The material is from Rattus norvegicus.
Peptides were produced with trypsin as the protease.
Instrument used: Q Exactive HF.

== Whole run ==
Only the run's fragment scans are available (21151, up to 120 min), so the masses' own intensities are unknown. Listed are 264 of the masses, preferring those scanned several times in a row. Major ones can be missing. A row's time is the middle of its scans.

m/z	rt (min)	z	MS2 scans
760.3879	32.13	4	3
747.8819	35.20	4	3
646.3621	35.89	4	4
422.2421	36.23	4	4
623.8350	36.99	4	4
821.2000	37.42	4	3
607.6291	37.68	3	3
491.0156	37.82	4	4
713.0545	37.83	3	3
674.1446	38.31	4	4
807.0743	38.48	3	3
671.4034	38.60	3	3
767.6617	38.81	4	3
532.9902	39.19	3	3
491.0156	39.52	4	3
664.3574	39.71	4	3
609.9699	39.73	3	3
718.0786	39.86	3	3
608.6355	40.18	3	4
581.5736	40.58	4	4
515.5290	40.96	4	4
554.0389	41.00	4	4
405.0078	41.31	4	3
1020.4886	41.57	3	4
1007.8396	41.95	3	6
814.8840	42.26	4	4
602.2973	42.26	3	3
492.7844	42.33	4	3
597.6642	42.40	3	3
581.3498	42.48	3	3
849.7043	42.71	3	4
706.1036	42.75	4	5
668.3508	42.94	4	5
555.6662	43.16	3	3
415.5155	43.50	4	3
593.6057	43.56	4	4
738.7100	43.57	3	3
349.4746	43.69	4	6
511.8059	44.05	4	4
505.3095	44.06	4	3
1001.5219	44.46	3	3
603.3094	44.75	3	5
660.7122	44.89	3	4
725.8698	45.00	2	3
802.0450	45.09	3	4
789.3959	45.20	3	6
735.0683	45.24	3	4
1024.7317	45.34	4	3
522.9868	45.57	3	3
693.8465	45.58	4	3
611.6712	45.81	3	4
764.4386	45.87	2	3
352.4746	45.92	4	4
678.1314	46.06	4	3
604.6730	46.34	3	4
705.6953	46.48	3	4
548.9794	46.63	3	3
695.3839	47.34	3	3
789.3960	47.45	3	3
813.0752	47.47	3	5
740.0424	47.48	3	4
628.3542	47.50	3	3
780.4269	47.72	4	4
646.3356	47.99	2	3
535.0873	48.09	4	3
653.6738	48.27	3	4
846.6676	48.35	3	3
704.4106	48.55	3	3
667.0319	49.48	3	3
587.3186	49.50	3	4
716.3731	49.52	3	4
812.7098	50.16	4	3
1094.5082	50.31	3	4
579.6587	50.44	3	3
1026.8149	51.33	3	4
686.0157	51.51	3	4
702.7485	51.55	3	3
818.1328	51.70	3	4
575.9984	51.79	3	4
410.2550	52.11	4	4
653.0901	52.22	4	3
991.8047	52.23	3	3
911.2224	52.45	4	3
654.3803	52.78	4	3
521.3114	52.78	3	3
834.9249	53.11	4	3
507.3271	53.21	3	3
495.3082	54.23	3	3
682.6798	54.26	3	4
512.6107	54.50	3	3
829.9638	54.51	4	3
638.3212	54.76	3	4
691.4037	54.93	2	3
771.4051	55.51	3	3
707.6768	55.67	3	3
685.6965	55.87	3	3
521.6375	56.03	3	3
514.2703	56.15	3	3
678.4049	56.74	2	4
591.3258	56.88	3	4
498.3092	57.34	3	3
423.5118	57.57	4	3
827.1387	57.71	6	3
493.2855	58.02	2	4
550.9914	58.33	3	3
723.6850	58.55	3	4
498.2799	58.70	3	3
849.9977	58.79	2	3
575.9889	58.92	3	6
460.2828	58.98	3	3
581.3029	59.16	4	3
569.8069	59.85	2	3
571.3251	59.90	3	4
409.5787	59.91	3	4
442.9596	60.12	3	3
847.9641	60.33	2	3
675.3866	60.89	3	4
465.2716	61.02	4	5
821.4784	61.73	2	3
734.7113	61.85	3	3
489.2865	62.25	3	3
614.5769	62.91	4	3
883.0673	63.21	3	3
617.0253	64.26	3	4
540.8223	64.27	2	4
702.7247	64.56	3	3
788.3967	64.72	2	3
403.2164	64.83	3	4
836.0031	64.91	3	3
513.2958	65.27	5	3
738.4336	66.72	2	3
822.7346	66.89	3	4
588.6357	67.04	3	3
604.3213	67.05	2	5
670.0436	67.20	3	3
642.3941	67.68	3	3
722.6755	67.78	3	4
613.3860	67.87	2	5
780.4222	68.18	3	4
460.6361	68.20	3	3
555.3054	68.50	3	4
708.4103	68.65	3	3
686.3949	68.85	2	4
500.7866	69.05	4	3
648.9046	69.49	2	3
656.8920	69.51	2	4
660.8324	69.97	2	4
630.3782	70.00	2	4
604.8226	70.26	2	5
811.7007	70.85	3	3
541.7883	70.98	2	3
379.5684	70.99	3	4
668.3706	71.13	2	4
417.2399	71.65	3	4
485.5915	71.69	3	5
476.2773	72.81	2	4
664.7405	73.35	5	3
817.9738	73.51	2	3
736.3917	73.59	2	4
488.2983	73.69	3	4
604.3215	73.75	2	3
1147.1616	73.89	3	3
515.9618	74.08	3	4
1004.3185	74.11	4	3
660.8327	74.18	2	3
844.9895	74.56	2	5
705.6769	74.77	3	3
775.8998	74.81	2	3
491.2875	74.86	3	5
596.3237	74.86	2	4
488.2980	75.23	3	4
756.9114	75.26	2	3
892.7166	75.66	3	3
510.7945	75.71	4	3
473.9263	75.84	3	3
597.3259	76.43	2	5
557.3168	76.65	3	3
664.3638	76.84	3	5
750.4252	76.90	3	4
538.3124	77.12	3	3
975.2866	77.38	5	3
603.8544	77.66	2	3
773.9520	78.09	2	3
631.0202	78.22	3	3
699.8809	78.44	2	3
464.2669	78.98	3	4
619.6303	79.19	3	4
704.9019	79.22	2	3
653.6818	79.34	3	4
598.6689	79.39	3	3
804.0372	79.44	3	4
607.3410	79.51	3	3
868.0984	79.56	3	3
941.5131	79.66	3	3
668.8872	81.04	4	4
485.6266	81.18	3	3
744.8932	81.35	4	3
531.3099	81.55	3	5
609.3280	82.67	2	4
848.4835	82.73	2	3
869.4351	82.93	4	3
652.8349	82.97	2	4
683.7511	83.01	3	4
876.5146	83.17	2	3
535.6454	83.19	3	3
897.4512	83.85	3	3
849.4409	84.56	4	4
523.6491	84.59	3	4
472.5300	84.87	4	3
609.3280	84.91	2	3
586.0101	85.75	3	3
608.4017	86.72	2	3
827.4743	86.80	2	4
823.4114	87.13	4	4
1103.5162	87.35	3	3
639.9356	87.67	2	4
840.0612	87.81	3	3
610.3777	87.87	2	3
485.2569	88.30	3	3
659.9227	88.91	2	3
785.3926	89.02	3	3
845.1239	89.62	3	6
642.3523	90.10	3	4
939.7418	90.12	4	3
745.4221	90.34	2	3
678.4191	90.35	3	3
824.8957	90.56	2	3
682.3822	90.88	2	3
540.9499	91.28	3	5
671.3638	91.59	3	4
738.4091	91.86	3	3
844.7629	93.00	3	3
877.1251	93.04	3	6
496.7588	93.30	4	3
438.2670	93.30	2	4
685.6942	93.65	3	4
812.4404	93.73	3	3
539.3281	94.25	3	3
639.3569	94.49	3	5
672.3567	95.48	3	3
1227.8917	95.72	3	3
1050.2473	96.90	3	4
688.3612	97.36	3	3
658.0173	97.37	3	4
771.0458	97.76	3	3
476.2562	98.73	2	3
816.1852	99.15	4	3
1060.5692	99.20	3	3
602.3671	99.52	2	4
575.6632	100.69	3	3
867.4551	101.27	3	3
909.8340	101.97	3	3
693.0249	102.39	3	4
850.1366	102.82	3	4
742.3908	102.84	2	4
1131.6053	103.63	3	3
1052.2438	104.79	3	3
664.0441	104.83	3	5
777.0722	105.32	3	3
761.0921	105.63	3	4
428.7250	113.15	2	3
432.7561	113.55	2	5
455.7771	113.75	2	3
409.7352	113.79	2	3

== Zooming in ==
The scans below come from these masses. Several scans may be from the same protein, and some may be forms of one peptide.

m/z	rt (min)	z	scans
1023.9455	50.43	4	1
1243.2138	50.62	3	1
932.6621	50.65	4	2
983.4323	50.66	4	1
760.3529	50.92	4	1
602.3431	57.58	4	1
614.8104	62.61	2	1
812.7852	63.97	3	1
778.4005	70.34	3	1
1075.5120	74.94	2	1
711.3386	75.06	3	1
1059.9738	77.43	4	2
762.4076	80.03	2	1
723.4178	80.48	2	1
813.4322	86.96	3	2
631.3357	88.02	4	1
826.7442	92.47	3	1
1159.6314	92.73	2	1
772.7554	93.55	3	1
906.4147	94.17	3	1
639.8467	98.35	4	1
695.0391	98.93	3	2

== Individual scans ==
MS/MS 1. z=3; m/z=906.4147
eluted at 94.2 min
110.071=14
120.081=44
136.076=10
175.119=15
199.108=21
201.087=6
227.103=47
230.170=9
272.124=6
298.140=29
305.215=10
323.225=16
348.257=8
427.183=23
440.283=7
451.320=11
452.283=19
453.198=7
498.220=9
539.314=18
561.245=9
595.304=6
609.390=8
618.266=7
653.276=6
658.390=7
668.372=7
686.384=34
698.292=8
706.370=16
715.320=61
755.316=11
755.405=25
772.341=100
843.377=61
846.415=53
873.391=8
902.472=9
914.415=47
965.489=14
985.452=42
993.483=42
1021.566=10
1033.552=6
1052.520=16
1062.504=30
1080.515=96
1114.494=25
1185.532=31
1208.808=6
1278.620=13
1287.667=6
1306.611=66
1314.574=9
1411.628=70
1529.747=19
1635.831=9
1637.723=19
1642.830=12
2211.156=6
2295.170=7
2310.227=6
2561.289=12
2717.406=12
Fragment matches:
y1+: 175.12
y4+: 561.25
y5+: 618.27
y6+: 715.32
y7+: 772.34
y8+: 843.38
y9+: 914.42
y10+: 985.45
y11+: 1114.49
y12+: 1185.53
y13+: 1314.57
y14+: 1411.63
y16+: 1637.72
b1+: 452.28
b2+: 539.31
b3+: 686.38
b4+: 846.42
b5+: 993.48
b6+: 1080.52
b8+: 1306.61
y4-H2O++: 272.12
y6-NH3+: 698.29
y7-NH3+: 755.32
b3-H2O+: 668.37
b6-H2O+: 1062.50
a3+: 658.39
a5+: 965.49
a6+: 1052.52
a8+: 1278.62
internal PE-CO: 199.11
internal EA: 201.09
internal PE: 227.10
internal PEA: 298.14
internal EPEA: 427.18
internal PEPE: 453.20
internal PEAEA: 498.22
internal PEPEAE: 653.28
F immonium: 120.08
whole tag: 305.22
Top candidate: (tmtpro)-FSFC(cam)FSPEPEAEAAAGPGPC(cam)ER (99%)
Protein: Sequestosome-1 (Sqstm1, O08623)

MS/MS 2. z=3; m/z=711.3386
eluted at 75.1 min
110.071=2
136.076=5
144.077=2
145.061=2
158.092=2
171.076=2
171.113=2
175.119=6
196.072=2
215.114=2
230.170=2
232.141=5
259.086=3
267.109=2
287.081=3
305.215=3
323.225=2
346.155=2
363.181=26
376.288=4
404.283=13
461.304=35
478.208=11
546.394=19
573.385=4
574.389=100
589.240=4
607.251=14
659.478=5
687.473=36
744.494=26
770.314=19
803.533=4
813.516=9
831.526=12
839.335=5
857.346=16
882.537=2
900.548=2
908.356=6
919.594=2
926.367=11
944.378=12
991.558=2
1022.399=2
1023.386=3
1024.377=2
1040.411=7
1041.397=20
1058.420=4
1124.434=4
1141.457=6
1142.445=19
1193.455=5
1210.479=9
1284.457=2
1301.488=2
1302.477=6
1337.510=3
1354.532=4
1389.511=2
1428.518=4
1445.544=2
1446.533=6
Fragment matches: -
Top candidate: unidentified

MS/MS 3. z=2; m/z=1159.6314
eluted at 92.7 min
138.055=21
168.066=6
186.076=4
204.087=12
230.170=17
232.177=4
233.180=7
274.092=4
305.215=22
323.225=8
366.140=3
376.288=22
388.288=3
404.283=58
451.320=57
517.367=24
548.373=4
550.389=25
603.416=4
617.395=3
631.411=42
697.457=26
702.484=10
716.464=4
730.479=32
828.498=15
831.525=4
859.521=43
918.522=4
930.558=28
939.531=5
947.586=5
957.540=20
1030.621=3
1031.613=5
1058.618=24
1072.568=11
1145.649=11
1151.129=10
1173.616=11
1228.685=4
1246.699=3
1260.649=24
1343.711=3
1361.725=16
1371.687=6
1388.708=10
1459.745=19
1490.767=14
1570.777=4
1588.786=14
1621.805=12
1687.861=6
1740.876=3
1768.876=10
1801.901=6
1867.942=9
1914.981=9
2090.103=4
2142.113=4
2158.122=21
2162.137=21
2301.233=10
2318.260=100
Fragment matches:
y1+: 451.32
y2+: 550.39
y3+: 697.46
y4+: 828.50
y5+: 957.54
y6+: 1072.57
y7+: 1173.62
y8+: 1260.65
y9+: 1388.71
y10+: 1459.75
y11+: 1588.79
y12+: 1687.86
y13+: 1801.90
y14+: 1914.98
b1+: 404.28
b2+: 517.37
b3+: 631.41
b4+: 730.48
b5+: 859.52
b6+: 930.56
b7+: 1058.62
b8+: 1145.65
b9+: 1246.70
b10+: 1361.73
b11+: 1490.77
b12+: 1621.81
b13+: 1768.88
b14+: 1867.94
y5-H2O+: 939.53
y9-NH3+: 1371.69
y11-H2O+: 1570.78
b9-H2O+: 1228.69
b10-H2O+: 1343.71
a1+: 376.29
a3+: 603.42
a4+: 702.48
a5+: 831.53
a7+: 1030.62
a13+: 1740.88
p-NH3++: 1151.13
p+: 2318.26
whole tag: 305.22
Top candidate: (tmtpro)-VLNVEAQSTDEMFVK(tmtpro) (99%)
Protein: Isoform 2 of Leukocyte surface antigen CD47 (Cd47, P97829-2) (or a close relative)

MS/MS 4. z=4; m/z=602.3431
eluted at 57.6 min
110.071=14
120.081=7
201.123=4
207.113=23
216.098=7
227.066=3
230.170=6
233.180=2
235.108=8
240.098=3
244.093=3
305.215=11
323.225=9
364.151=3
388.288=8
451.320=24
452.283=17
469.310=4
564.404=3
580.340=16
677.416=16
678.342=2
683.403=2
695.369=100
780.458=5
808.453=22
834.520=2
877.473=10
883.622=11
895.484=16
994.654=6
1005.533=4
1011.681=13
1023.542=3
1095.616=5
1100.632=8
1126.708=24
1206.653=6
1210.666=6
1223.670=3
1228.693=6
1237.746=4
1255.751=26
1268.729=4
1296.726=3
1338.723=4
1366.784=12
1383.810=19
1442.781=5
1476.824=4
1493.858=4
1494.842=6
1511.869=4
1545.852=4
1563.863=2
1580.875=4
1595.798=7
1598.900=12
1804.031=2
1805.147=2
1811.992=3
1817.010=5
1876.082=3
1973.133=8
Fragment matches:
y1+: 451.32
y2+: 883.62
y3+: 1011.68
y4+: 1126.71
y5+: 1255.75
y6+: 1383.81
y7+: 1511.87
y8+: 1598.90
b1+: 452.28
b2+: 580.34
b3+: 695.37
b4+: 808.45
b5+: 895.48
b6+: 1023.54
y3-NH3+: 994.65
y5-H2O+: 1237.75
y6-NH3+: 1366.78
y6-H2O++: 683.40
y7-H2O+: 1493.86
y7-NH3+: 1494.84
b3-NH3+: 678.34
b5-H2O+: 877.47
b6-H2O+: 1005.53
a4+: 780.46
internal IS: 201.12
internal SQ: 216.10
internal QD: 244.09
F immonium: 120.08
whole tag: 305.22
Top candidate: (tmtpro)-FQDISQQEDQK(tmtpro)K(tmtpro) (99%)
Protein: Phosphatase and actin regulator 4 (Phactr4, A0A8I6AQY6)

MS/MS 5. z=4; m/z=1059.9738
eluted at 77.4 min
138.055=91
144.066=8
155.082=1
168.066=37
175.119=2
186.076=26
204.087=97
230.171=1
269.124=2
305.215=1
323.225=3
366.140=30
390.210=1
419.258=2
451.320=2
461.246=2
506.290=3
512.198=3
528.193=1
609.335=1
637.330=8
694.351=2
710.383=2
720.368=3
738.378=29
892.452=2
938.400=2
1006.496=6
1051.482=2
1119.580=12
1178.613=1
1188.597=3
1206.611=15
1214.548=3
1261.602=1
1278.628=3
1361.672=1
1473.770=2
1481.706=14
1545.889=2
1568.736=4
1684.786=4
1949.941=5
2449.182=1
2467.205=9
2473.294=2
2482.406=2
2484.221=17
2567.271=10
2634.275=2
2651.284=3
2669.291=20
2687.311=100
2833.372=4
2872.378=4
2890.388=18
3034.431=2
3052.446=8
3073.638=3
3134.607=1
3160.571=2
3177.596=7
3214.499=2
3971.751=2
Fragment matches:
y1+: 175.12
y3+: 390.21
y4+: 461.25
y11+: 1278.63
b1+: 419.26
b2+: 506.29
b3+: 637.33
b4+: 738.38
b6+: 892.45
b7+: 1006.50
b8+: 1119.58
b9+: 1206.61
b12+: 1473.77
y11-NH3+: 1261.60
b4-H2O+: 720.37
b9-H2O+: 1188.60
a3+: 609.34
a4+: 710.38
a9+: 1178.61
oxonium HexNAc fragment: 138.06
oxonium HexNAc fragment: 144.07
oxonium HexNAc-2H2O: 168.07
oxonium HexNAc-H2O: 186.08
oxonium HexNAc: 204.09
oxonium HexHexNAc: 366.14
oxonium HexHexNAcFuc: 512.20
oxonium Hex2HexNAc: 528.19
Y0+: 2484.22
Y1+: 2687.31
Y1+Fuc+: 2833.37
Y2+: 2890.39
Y3+: 3052.45
Y4+: 3214.50
internal PG: 155.08
internal PGN: 269.12
whole tag: 305.22
Top candidate: (tmtpro)-NSMTPGNLSPGIYLC(cam)NATNR with an N-glycan of about 1753 Da, composition not settled (90%)
Protein: Intercellular adhesion molecule 5 (Icam5, D4A435)

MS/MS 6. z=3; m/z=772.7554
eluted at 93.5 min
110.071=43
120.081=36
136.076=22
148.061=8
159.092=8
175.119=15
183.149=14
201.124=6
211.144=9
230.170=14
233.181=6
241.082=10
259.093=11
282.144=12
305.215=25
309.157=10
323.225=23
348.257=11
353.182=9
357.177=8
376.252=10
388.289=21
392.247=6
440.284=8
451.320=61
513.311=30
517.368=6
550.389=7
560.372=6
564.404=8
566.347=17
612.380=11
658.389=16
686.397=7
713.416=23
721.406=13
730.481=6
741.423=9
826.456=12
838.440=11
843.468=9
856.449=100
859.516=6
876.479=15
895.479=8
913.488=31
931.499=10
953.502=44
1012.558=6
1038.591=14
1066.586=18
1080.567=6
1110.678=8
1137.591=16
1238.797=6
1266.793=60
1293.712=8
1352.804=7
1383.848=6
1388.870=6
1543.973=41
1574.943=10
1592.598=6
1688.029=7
Fragment matches:
y1+: 451.32
y2+: 566.35
y3+: 713.42
y4+: 876.48
y6+: 1080.57
y7+: 1137.59
b1+: 376.25
b2+: 513.31
b3+: 612.38
b4+: 741.42
b5+: 856.45
b6+: 953.50
b7+: 1066.59
b10+: 1293.71
b5-H2O+: 838.44
a1+: 348.26
a7+: 1038.59
internal PL-CO: 183.15
internal PL: 211.14
H immonium: 110.07
F immonium: 120.08
Y immonium: 136.08
whole tag: 305.22
Top candidate: (tmtpro)-AHVEDPLLGGFYFDK(tmtpro) (99%)
Protein: A-kinase anchor protein 6 (Akap6, Q9WVC7)

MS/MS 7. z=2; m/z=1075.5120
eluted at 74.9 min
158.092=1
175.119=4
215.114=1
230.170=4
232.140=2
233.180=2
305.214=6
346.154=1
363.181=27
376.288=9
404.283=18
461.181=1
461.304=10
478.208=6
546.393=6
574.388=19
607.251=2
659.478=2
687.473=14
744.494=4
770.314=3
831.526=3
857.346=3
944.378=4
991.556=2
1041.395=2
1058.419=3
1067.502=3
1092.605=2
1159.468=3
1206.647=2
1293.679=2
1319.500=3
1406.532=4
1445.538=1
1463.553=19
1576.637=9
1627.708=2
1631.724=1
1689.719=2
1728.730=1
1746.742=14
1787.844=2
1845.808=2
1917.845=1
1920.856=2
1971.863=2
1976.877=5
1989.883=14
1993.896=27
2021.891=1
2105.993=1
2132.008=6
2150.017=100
Fragment matches:
y1+: 175.12
y2+: 232.14
y3+: 363.18
y4+: 478.21
y5+: 607.25
y6+: 770.31
y7+: 857.35
y8+: 944.38
y9+: 1058.42
y10+: 1159.47
y11+: 1319.50
y12+: 1406.53
y13+: 1463.55
y14+: 1576.64
y15+: 1689.72
y16+: 1746.74
b1+: 404.28
b2+: 461.30
b3+: 574.39
b4+: 687.47
b5+: 744.49
b6+: 831.53
b7+: 991.56
b8+: 1092.61
b9+: 1206.65
b10+: 1293.68
b14+: 1787.84
y1-NH3+: 158.09
y2-NH3+: 215.11
y3-NH3+: 346.15
y4-NH3+: 461.18
y9-NH3+: 1041.40
y13-H2O+: 1445.54
y16-H2O+: 1728.73
a1+: 376.29
a3+: 546.39
a4+: 659.48
p+: 2150.02
whole tag: 305.21
Top candidate: (tmtpro)-VGLIGSC(cam)TNSSYEDMGR (99%)
Protein: Aconitate hydratase, mitochondrial (Aco2, Q9ER34)

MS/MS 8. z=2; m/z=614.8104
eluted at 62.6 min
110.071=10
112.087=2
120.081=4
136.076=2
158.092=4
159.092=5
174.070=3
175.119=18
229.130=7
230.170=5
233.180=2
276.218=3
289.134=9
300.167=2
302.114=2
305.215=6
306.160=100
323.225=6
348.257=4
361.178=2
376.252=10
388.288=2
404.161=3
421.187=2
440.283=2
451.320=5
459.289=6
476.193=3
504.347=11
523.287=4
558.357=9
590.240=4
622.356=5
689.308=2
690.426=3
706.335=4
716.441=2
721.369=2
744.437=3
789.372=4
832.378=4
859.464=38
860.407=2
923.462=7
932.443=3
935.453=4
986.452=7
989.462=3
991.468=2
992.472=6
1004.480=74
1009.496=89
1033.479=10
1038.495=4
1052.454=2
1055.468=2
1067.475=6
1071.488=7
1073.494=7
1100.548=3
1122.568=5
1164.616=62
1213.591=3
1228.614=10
Fragment matches:
y1+: 175.12
y2+: 306.16
y3+: 421.19
y5+: 706.34
b1+: 376.25
b2+: 523.29
b3+: 622.36
b5+: 923.46
y1-NH3+: 158.09
y2-NH3+: 289.13
y3-NH3+: 404.16
y4-NH3+: 590.24
y5-NH3+: 689.31
y6-CH4SO+: 789.37
b2-CH4SO+: 459.29
b3-CH4SO+: 558.36
b4-CH4SO+: 744.44
b5-CH4SO+: 859.46
a1+: 348.26
p+: 1228.61
R-NH3 immonium: 112.09
W immonium: 159.09
whole tag: 305.22
Top candidate: (tmtpro)-AM(ox)VWDMR (99%)
Protein: Guanine nucleotide-binding protein subunit beta-5 (Gnb5, P62882)

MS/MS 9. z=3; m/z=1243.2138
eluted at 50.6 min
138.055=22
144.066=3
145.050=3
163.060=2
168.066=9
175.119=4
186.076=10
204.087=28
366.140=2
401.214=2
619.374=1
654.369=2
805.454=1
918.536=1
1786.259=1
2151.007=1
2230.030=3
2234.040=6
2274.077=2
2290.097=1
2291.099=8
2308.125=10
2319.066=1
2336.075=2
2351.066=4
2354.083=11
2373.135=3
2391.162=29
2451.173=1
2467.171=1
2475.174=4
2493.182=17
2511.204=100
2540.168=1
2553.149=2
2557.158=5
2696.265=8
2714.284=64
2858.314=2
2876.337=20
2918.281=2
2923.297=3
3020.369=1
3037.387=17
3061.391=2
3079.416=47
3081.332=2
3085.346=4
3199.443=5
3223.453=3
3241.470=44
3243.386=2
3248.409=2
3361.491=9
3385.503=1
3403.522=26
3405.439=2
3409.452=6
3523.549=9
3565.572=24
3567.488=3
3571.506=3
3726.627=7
Fragment matches:
y1+: 175.12
y3+: 401.21
y5+: 654.37
b4+: 619.37
b5+: 805.45
b6+: 918.54
oxonium HexNAc fragment: 138.06
oxonium HexNAc fragment: 144.07
oxonium HexNAc-2H2O: 168.07
oxonium HexNAc-H2O: 186.08
oxonium HexNAc: 204.09
oxonium HexHexNAc: 366.14
Y0+: 2308.13
Y1+: 2511.20
Y2+: 2714.28
Y3+: 2876.34
Top candidate: (tmtpro)-GGSLWLN(HexNAc3Hex5)C(cam)STNC(cam)PRPER (90%)
Protein: Intercellular adhesion molecule 5 (Icam5, D4A435)

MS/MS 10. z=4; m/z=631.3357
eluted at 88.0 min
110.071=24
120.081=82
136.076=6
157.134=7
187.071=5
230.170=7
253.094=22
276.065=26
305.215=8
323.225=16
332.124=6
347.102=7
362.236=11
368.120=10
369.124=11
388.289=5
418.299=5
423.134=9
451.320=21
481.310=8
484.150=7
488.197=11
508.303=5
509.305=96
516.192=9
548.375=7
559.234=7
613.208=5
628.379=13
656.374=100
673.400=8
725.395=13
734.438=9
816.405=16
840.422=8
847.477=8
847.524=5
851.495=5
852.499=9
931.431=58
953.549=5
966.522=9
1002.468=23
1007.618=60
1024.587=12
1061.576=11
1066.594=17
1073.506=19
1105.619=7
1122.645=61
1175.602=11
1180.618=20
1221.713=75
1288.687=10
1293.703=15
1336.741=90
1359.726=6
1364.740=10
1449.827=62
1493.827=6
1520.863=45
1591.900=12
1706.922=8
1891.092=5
Fragment matches:
y1+: 451.32
y6+: 1007.62
y7+: 1122.65
y8+: 1221.71
y9+: 1336.74
y10+: 1449.83
y11+: 1520.86
y12+: 1591.90
y13+: 1706.92
b1+: 362.24
b2+: 509.31
b3+: 656.37
b4+: 816.41
b5+: 931.43
b6+: 1002.47
b7+: 1073.51
y7-NH3+: 1105.62
a2+: 481.31
a3+: 628.38
internal DA: 187.07
internal C(cam)D: 276.07
internal C(cam)DA: 347.10
internal FC(cam)D: 423.13
F immonium: 120.08
whole tag: 305.22
Top candidate: (tmtpro)-GFFC(cam)DAALDVDGETLRK(tmtpro) (99%)
Protein: Intercellular adhesion molecule 5 (Icam5, D4A435)

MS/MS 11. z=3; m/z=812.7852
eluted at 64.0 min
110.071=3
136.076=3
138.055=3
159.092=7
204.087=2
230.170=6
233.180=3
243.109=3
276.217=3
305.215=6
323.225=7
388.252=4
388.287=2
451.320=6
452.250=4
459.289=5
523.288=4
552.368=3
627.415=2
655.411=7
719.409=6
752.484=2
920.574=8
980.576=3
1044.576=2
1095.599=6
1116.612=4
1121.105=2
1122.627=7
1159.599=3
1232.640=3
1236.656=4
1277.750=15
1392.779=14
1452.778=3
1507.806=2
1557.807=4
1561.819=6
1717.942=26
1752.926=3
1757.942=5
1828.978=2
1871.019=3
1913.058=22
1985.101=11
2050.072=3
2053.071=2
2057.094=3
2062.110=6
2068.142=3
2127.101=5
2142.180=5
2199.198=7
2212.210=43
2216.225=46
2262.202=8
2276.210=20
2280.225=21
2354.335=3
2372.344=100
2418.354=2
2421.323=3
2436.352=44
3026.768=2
Fragment matches:
y1+: 451.32
y2+: 552.37
y4+: 752.48
y6+: 920.57
y9+: 1277.75
y10+: 1392.78
y11+: 1507.81
y13+: 1717.94
y16+: 1985.10
b1+: 452.25
b2+: 523.29
b4+: 719.41
b7+: 1044.58
b8+: 1159.60
b2-CH4SO+: 459.29
b4-CH4SO+: 655.41
b7-CH4SO+: 980.58
b8-CH4SO+: 1095.60
b11-CH4SO+: 1452.78
p+: 2436.35
whole tag: 305.22
Top candidate: (tmtpro)-M(ox)APVPLDDSNRPASLTK(tmtpro) (99%)
Protein: Mitochondrial fission regulator (Q7TP73)

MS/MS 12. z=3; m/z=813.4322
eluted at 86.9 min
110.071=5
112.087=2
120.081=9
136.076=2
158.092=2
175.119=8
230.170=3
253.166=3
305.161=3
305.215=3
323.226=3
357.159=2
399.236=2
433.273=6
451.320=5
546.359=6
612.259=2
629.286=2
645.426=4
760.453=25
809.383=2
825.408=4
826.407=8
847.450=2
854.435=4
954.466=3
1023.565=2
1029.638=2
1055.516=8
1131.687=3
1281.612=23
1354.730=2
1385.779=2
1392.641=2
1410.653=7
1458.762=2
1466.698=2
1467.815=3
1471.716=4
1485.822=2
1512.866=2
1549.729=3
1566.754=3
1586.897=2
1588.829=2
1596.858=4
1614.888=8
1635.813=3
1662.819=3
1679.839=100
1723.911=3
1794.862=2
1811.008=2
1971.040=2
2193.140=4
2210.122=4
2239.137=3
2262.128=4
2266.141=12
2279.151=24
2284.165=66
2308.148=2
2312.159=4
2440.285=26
Fragment matches:
y1+: 175.12
y4+: 629.29
y6+: 825.41
b1+: 433.27
b2+: 546.36
b3+: 645.43
b4+: 760.45
b6+: 1029.64
b10+: 1485.82
y1-NH3+: 158.09
y2-NH3+: 305.16
y4-NH3+: 612.26
b10-H2O+: 1467.82
b11-NH3+: 1596.86
R-NH3 immonium: 112.09
F immonium: 120.08
whole tag: 305.22
Top candidate: (tmtpro)-QLVDIREPETQPVC(cam)FFR (99%)
Protein: Intercellular adhesion molecule 5 (Icam5, D4A435)

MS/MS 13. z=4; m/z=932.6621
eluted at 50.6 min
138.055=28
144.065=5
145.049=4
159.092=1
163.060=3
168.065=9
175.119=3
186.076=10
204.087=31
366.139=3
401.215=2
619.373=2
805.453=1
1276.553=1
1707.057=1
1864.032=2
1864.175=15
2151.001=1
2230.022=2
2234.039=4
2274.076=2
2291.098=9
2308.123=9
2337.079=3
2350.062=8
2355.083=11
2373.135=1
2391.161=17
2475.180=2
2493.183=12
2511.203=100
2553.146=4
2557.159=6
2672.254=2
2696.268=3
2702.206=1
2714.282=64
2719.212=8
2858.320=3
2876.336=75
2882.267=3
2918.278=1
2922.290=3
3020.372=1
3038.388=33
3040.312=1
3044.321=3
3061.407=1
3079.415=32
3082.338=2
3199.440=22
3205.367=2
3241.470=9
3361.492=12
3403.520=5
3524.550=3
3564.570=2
Fragment matches:
y1+: 175.12
y3+: 401.22
y10+: 1276.55
b4+: 619.37
b5+: 805.45
oxonium HexNAc fragment: 138.06
oxonium HexNAc fragment: 144.07
oxonium HexNAc-2H2O: 168.07
oxonium HexNAc-H2O: 186.08
oxonium HexNAc: 204.09
oxonium HexHexNAc: 366.14
Y0+: 2308.12
Y1+: 2511.20
Y2+: 2714.28
Y3+: 2876.34
Y4+: 3038.39
W immonium: 159.09
Top candidate: (tmtpro)-GGSLWLN(HexNAc3Hex5)C(cam)STNC(cam)PRPER (90%)
Protein: Intercellular adhesion molecule 5 (Icam5, D4A435)

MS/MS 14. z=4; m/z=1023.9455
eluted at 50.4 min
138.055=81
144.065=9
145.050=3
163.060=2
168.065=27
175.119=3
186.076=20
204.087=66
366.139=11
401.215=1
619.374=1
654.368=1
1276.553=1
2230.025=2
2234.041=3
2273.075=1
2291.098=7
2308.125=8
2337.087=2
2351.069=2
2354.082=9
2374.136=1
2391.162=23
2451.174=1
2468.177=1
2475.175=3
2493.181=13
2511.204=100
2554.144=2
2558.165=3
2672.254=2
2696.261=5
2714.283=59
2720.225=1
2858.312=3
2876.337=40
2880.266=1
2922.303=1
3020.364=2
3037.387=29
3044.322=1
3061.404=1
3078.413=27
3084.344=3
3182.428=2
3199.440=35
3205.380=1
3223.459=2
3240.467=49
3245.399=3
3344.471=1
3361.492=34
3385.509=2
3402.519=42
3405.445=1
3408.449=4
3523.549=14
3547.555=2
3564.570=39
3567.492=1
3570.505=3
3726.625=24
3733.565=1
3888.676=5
Fragment matches:
y1+: 175.12
y3+: 401.22
y5+: 654.37
y10+: 1276.55
b4+: 619.37
oxonium HexNAc fragment: 138.06
oxonium HexNAc fragment: 144.07
oxonium HexNAc-2H2O: 168.07
oxonium HexNAc-H2O: 186.08
oxonium HexNAc: 204.09
oxonium HexHexNAc: 366.14
Y0+: 2308.13
Y1+: 2511.20
Y2+: 2714.28
Y3+: 2876.34
Top candidate: (tmtpro)-GGSLWLN(HexNAc4Hex6)C(cam)STNC(cam)PRPER (90%)
Protein: Intercellular adhesion molecule 5 (Icam5, D4A435)

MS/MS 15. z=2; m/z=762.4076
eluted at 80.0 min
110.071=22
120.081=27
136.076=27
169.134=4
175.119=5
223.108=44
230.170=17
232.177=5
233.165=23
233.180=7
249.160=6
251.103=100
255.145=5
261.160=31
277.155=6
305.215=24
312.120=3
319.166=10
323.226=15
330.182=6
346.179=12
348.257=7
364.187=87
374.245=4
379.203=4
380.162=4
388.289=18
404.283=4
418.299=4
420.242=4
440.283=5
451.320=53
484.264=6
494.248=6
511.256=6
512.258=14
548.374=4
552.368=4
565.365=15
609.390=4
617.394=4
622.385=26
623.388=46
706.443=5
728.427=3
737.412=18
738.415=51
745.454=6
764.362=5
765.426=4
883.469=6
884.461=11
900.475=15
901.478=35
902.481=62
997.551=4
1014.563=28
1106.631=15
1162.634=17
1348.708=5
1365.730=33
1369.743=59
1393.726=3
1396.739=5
Fragment matches:
y1+: 451.32
y2+: 565.37
y3+: 622.39
y4+: 737.41
y5+: 900.48
b2+: 251.10
b3+: 364.19
b4+: 511.26
b3-H2O+: 346.18
a2+: 223.11
internal IFI: 374.25
F immonium: 120.08
Y immonium: 136.08
whole tag: 305.22
Top candidate: SYIFIYDGNK(tmtpro) (99%)
Protein: Isoform 2 of Leukocyte surface antigen CD47 (Cd47, P97829-2) (or a close relative)

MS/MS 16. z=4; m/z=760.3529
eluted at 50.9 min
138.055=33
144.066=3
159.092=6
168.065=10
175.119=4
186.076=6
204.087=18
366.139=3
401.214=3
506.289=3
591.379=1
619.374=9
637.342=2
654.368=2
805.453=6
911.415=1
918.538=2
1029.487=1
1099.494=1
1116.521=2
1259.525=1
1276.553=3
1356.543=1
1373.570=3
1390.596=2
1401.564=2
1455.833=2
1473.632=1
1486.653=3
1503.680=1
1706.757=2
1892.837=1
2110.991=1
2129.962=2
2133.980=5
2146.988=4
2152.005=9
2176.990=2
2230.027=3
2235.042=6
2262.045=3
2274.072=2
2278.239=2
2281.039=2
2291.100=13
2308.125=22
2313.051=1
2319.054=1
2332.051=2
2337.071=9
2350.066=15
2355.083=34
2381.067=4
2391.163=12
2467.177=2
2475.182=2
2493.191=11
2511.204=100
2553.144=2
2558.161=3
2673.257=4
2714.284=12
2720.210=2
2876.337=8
Fragment matches:
y1+: 175.12
y3+: 401.21
y5+: 654.37
y8+: 1029.49
y9+: 1116.52
y10+: 1276.55
y11+: 1390.60
y12+: 1503.68
b3+: 506.29
b4+: 619.37
b5+: 805.45
b6+: 918.54
y5-NH3+: 637.34
y7-NH3+: 911.42
y9-NH3+: 1099.49
y10-NH3+: 1259.53
y11-NH3+: 1373.57
y12-NH3+: 1486.65
a4+: 591.38
oxonium HexNAc fragment: 138.06
oxonium HexNAc fragment: 144.07
oxonium HexNAc-2H2O: 168.07
oxonium HexNAc-H2O: 186.08
oxonium HexNAc: 204.09
oxonium HexHexNAc: 366.14
Y0+: 2308.13
Y1+: 2511.20
Y2+: 2714.28
Y3+: 2876.34
W immonium: 159.09
Top candidate: (tmtpro)-GGSLWLN(HexNAc2Hex2)C(cam)STNC(cam)PRPER (90%)
Protein: Intercellular adhesion molecule 5 (Icam5, D4A435)

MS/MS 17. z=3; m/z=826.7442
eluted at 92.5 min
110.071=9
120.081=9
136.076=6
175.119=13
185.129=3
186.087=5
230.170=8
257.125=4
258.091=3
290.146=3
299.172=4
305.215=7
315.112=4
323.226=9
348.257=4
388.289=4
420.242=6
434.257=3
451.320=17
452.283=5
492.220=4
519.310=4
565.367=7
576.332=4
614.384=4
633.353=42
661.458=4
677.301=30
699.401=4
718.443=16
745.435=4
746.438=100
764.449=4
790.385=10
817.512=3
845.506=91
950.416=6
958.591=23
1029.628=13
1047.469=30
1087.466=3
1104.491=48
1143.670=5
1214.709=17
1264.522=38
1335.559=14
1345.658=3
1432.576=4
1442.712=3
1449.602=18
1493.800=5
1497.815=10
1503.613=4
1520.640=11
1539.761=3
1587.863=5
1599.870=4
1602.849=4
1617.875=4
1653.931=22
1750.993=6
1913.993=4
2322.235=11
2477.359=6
Fragment matches:
y1+: 175.12
y2+: 290.15
y3+: 492.22
y5+: 677.30
y6+: 790.39
y7+: 950.42
y8+: 1047.47
y9+: 1104.49
y10+: 1264.52
y11+: 1335.56
y12+: 1449.60
y13+: 1520.64
b1+: 420.24
b2+: 519.31
b3+: 576.33
b4+: 633.35
b5+: 746.44
b6+: 845.51
b7+: 958.59
b8+: 1029.63
b9+: 1143.67
b10+: 1214.71
y9-NH3+: 1087.47
y12-NH3+: 1432.58
y13-NH3+: 1503.61
a5+: 718.44
a6+: 817.51
internal LA: 185.13
internal AN: 186.09
internal ANA: 257.13
internal PC(cam): 258.09
internal LAN: 299.17
internal C(cam)GP: 315.11
whole tag: 305.22
Top candidate: (tmtpro)-DVGGIVLANAC(cam)GPC(cam)IGQW(ox)DR (90%)
Protein: Aconitate hydratase, mitochondrial (Aco2, Q9ER34)

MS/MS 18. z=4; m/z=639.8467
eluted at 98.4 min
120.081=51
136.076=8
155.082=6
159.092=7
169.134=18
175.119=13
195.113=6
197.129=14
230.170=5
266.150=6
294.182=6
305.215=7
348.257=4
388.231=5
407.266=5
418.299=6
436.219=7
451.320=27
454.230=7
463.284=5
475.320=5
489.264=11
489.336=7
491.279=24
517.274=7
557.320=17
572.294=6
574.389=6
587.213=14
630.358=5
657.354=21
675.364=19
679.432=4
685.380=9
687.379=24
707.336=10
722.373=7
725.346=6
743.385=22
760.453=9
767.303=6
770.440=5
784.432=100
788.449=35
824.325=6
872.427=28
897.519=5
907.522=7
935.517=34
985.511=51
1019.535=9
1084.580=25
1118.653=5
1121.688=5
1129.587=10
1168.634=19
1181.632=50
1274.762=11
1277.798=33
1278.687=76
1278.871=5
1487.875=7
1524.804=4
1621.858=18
Fragment matches:
y1+: 175.12
y3+: 388.23
y4+: 517.27
y5+: 630.36
y6+: 687.38
y7+: 784.43
y8+: 897.52
y11+: 1168.63
y15+: 1524.80
y16+: 1621.86
b2+: 491.28
b4+: 675.36
b5+: 788.45
b6+: 935.52
b4-H2O+: 657.35
b5-H2O+: 770.44
a1+: 348.26
a2+: 463.28
a5+: 760.45
a6+: 907.52
p++: 1278.69
internal PPA: 266.15
internal PPAST: 454.23
F immonium: 120.08
whole tag: 305.22
Top candidate: (tmtpro)-ADPSLFPPASTPSSLPGLEVNR (99%)
Protein: Protein transport protein sec16 (Sec16a, A0A8I5ZTA3)

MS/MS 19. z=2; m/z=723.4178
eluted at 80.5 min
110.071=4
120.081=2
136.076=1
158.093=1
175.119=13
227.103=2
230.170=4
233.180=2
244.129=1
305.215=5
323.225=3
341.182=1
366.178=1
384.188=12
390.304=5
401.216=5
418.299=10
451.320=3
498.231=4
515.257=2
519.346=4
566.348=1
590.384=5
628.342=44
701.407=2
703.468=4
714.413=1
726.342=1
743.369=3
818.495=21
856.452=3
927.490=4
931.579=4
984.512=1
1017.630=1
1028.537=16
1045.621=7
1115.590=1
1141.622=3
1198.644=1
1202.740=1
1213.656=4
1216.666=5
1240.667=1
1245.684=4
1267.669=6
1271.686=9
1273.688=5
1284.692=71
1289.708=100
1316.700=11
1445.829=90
Fragment matches:
y1+: 175.12
y3+: 401.22
y4+: 515.26
y5+: 628.34
y6+: 743.37
y7+: 856.45
y8+: 927.49
y9+: 1028.54
b1+: 418.30
b2+: 519.35
b3+: 590.38
b4+: 703.47
b5+: 818.50
b6+: 931.58
b7+: 1045.62
y1-NH3+: 158.09
y3-NH3+: 384.19
y4-NH3+: 498.23
y6-NH3+: 726.34
a1+: 390.30
a7+: 1017.63
p-H2O++: 714.41
p+: 1445.83
whole tag: 305.22
Top candidate: (tmtpro)-ITALDLNPER (99%)
Protein: Autophagy-related protein 16-1 (Atg16l1, A0A0G2K9U6)

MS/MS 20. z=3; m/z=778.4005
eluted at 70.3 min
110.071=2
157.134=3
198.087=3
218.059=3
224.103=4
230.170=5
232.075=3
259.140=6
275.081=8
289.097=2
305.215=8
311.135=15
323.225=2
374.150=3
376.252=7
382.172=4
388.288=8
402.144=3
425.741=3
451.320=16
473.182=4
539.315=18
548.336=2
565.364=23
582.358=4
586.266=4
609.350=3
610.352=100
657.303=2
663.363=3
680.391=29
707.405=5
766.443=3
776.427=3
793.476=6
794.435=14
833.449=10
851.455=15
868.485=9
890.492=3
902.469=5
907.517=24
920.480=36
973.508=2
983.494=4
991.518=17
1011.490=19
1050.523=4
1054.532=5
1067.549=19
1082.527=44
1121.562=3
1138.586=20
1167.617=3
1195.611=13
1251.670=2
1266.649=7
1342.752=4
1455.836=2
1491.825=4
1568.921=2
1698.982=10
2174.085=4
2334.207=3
Fragment matches:
y1+: 451.32
y2+: 565.36
y3+: 680.39
y4+: 793.48
y6+: 907.52
y7+: 1067.55
y8+: 1138.59
y9+: 1251.67
b1+: 376.25
b2+: 539.32
b3+: 610.35
b4+: 707.41
b5+: 794.44
b6+: 851.46
b7+: 1011.49
b8+: 1082.53
b9+: 1195.61
b10+: 1266.65
y2-NH3+: 548.34
y3-NH3+: 663.36
y6-NH3+: 890.49
y7-NH3+: 1050.52
y8-NH3+: 1121.56
b5-H2O+: 776.43
b6-H2O+: 833.45
a3+: 582.36
a5+: 766.44
a7+: 983.49
a8+: 1054.53
a9+: 1167.62
internal GC(cam): 218.06
internal C(cam)A: 232.08
internal C(cam)GG: 275.08
internal GC(cam)A: 289.10
internal PSGC(cam): 402.14
internal PSGC(cam)A: 473.18
internal PSGC(cam)AI: 586.27
whole tag: 305.22
Top candidate: (tmtpro)-AYAPSGC(cam)AIAC(cam)GGLDNK(tmtpro) (99%)
Protein: Guanine nucleotide-binding protein subunit beta-5 (Gnb5, P62882)

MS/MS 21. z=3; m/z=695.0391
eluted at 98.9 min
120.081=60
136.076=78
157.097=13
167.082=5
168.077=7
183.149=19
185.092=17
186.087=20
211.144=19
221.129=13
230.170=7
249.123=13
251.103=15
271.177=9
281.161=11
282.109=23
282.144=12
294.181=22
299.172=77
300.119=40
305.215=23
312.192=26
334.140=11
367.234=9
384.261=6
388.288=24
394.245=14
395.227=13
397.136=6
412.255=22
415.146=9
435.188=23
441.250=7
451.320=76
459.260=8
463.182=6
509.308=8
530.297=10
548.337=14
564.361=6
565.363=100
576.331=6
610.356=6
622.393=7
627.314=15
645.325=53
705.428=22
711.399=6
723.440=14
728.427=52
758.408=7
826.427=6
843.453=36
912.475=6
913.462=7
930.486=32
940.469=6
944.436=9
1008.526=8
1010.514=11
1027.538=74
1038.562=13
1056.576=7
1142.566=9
Fragment matches:
y1+: 451.32
y2+: 565.36
y3+: 728.43
y4+: 843.45
y5+: 930.49
y6+: 1027.54
y7+: 1142.57
b2+: 186.09
b3+: 299.17
b4+: 412.26
b5+: 509.31
b6+: 622.39
b7+: 723.44
b10+: 1056.58
y2-NH3+: 548.34
y3-NH3+: 711.40
y4-NH3+: 826.43
y5-H2O+: 912.48
y5-NH3+: 913.46
y6-NH3+: 1010.51
b2-H2O+: 168.08
b3-H2O+: 281.16
b3-NH3+: 282.14
b4-H2O+: 394.25
b4-NH3+: 395.23
b7-H2O+: 705.43
b10-H2O+: 1038.56
a3+: 271.18
a4+: 384.26
internal PS-CO: 157.10
internal PS-H2O: 167.08
internal LP-CO: 183.15
internal PS: 185.09
internal LP: 211.14
internal TF-CO: 221.13
internal TF: 249.12
internal DPS-H2O: 282.11
internal PLT-H2O: 294.18
internal DPS: 300.12
internal PLT: 312.19
internal FAD: 334.14
internal DPSD: 415.15
internal TFAD: 435.19
internal PLTF: 459.26
internal PSDY: 463.18
internal PLTFA: 530.30
internal PLTFAD: 645.33
F immonium: 120.08
Y immonium: 136.08
whole tag: 305.22
Top candidate: QGLLPLTFADPSDYNK(tmtpro) (99%)
Protein: Aconitate hydratase, mitochondrial (Aco2, Q9ER34)

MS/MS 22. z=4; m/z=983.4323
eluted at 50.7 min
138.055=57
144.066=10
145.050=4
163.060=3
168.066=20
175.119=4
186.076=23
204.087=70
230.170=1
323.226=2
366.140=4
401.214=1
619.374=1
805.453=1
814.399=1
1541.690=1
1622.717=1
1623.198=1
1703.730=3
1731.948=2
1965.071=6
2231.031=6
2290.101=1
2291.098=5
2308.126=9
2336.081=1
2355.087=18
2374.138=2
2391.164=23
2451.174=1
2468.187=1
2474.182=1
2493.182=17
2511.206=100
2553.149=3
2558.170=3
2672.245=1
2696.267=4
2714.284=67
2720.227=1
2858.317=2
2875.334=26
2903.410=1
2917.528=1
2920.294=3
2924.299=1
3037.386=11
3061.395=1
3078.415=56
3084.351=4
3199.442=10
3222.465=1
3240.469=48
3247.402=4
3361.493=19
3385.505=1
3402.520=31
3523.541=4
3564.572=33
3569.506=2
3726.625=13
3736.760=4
Fragment matches:
y1+: 175.12
y3+: 401.21
y6+: 814.40
b4+: 619.37
b5+: 805.45
oxonium HexNAc fragment: 138.06
oxonium HexNAc fragment: 144.07
oxonium HexNAc-2H2O: 168.07
oxonium HexNAc-H2O: 186.08
oxonium HexNAc: 204.09
oxonium HexHexNAc: 366.14
Y0+: 2308.13
Y1+: 2511.21
Y2+: 2714.28
Top candidate: (tmtpro)-GGSLWLN(HexNAc4Hex5)C(cam)STNC(cam)PRPER (90%)
Protein: Intercellular adhesion molecule 5 (Icam5, D4A435)

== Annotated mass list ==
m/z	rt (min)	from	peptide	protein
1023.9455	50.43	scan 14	(tmtpro)-GGSLWLN(HexNAc4Hex6)C(cam)STNC(cam)PRPER	Icam5
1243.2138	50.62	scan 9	(tmtpro)-GGSLWLN(HexNAc3Hex5)C(cam)STNC(cam)PRPER	Icam5
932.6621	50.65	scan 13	(tmtpro)-GGSLWLN(HexNAc3Hex5)C(cam)STNC(cam)PRPER	Icam5
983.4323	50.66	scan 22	(tmtpro)-GGSLWLN(HexNAc4Hex5)C(cam)STNC(cam)PRPER	Icam5
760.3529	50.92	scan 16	(tmtpro)-GGSLWLN(HexNAc2Hex2)C(cam)STNC(cam)PRPER	Icam5
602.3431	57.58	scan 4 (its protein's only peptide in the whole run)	(tmtpro)-FQDISQQEDQK(tmtpro)K(tmtpro)	Phactr4 (rests on one peptide)
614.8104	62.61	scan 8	(tmtpro)-AM(ox)VWDMR	Gnb5
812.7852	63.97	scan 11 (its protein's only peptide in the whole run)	(tmtpro)-M(ox)APVPLDDSNRPASLTK(tmtpro)	Mitochondrial fission regulator (Q7TP73) (rests on one peptide)
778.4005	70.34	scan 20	(tmtpro)-AYAPSGC(cam)AIAC(cam)GGLDNK(tmtpro)	Gnb5
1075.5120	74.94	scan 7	(tmtpro)-VGLIGSC(cam)TNSSYEDMGR	Aco2
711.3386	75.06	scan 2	no label	-
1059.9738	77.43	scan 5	(tmtpro)-NSMTPGNLSPGIYLC(cam)NATNR, glycosylated (about 1753 Da of glycan, composition uncertain)	Icam5
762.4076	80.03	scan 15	SYIFIYDGNK(tmtpro)	Cd47 (or a close relative)
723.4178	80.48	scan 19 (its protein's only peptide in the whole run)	(tmtpro)-ITALDLNPER	Atg16l1 (rests on one peptide)
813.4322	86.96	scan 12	(tmtpro)-QLVDIREPETQPVC(cam)FFR	Icam5
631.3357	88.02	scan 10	(tmtpro)-GFFC(cam)DAALDVDGETLRK(tmtpro)	Icam5
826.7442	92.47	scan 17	(tmtpro)-DVGGIVLANAC(cam)GPC(cam)IGQW(ox)DR	Aco2
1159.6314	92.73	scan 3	(tmtpro)-VLNVEAQSTDEMFVK(tmtpro)	Cd47 (or a close relative)
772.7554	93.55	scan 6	(tmtpro)-AHVEDPLLGGFYFDK(tmtpro)	Akap6
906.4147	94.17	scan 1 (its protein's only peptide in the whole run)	(tmtpro)-FSFC(cam)FSPEPEAEAAAGPGPC(cam)ER	Sqstm1 (rests on one peptide)
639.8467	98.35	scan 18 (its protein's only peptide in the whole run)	(tmtpro)-ADPSLFPPASTPSSLPGLEVNR	Sec16a (rests on one peptide)
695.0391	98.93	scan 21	QGLLPLTFADPSDYNK(tmtpro)	Aco2

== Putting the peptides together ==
- Scans 3 and 15: 2 peptides of Isoform 2 of Leukocyte surface antigen CD47 (Cd47, P97829-2). These scans cover residues 40-54 and 60-69 of its 318 residues. Each could also come from a close relative.
- Scans 5, 9, 10, 12, 13, 14, 16 and 22: 4 peptides of Intercellular adhesion molecule 5 (Icam5, D4A435). These scans cover residues 48-64, 86-102, 380-396 and 630-649 of its 917 residues.
- Scans 7, 17 and 21: 3 peptides of Aconitate hydratase, mitochondrial (Aco2, Q9ER34). These scans cover residues 379-395, 438-457 and 702-717 of its 780 residues.
- Scans 8 and 20: 2 peptides of Guanine nucleotide-binding protein subunit beta-5 (Gnb5, P62882). These scans cover residues 112-128 and 221-227 of its 353 residues.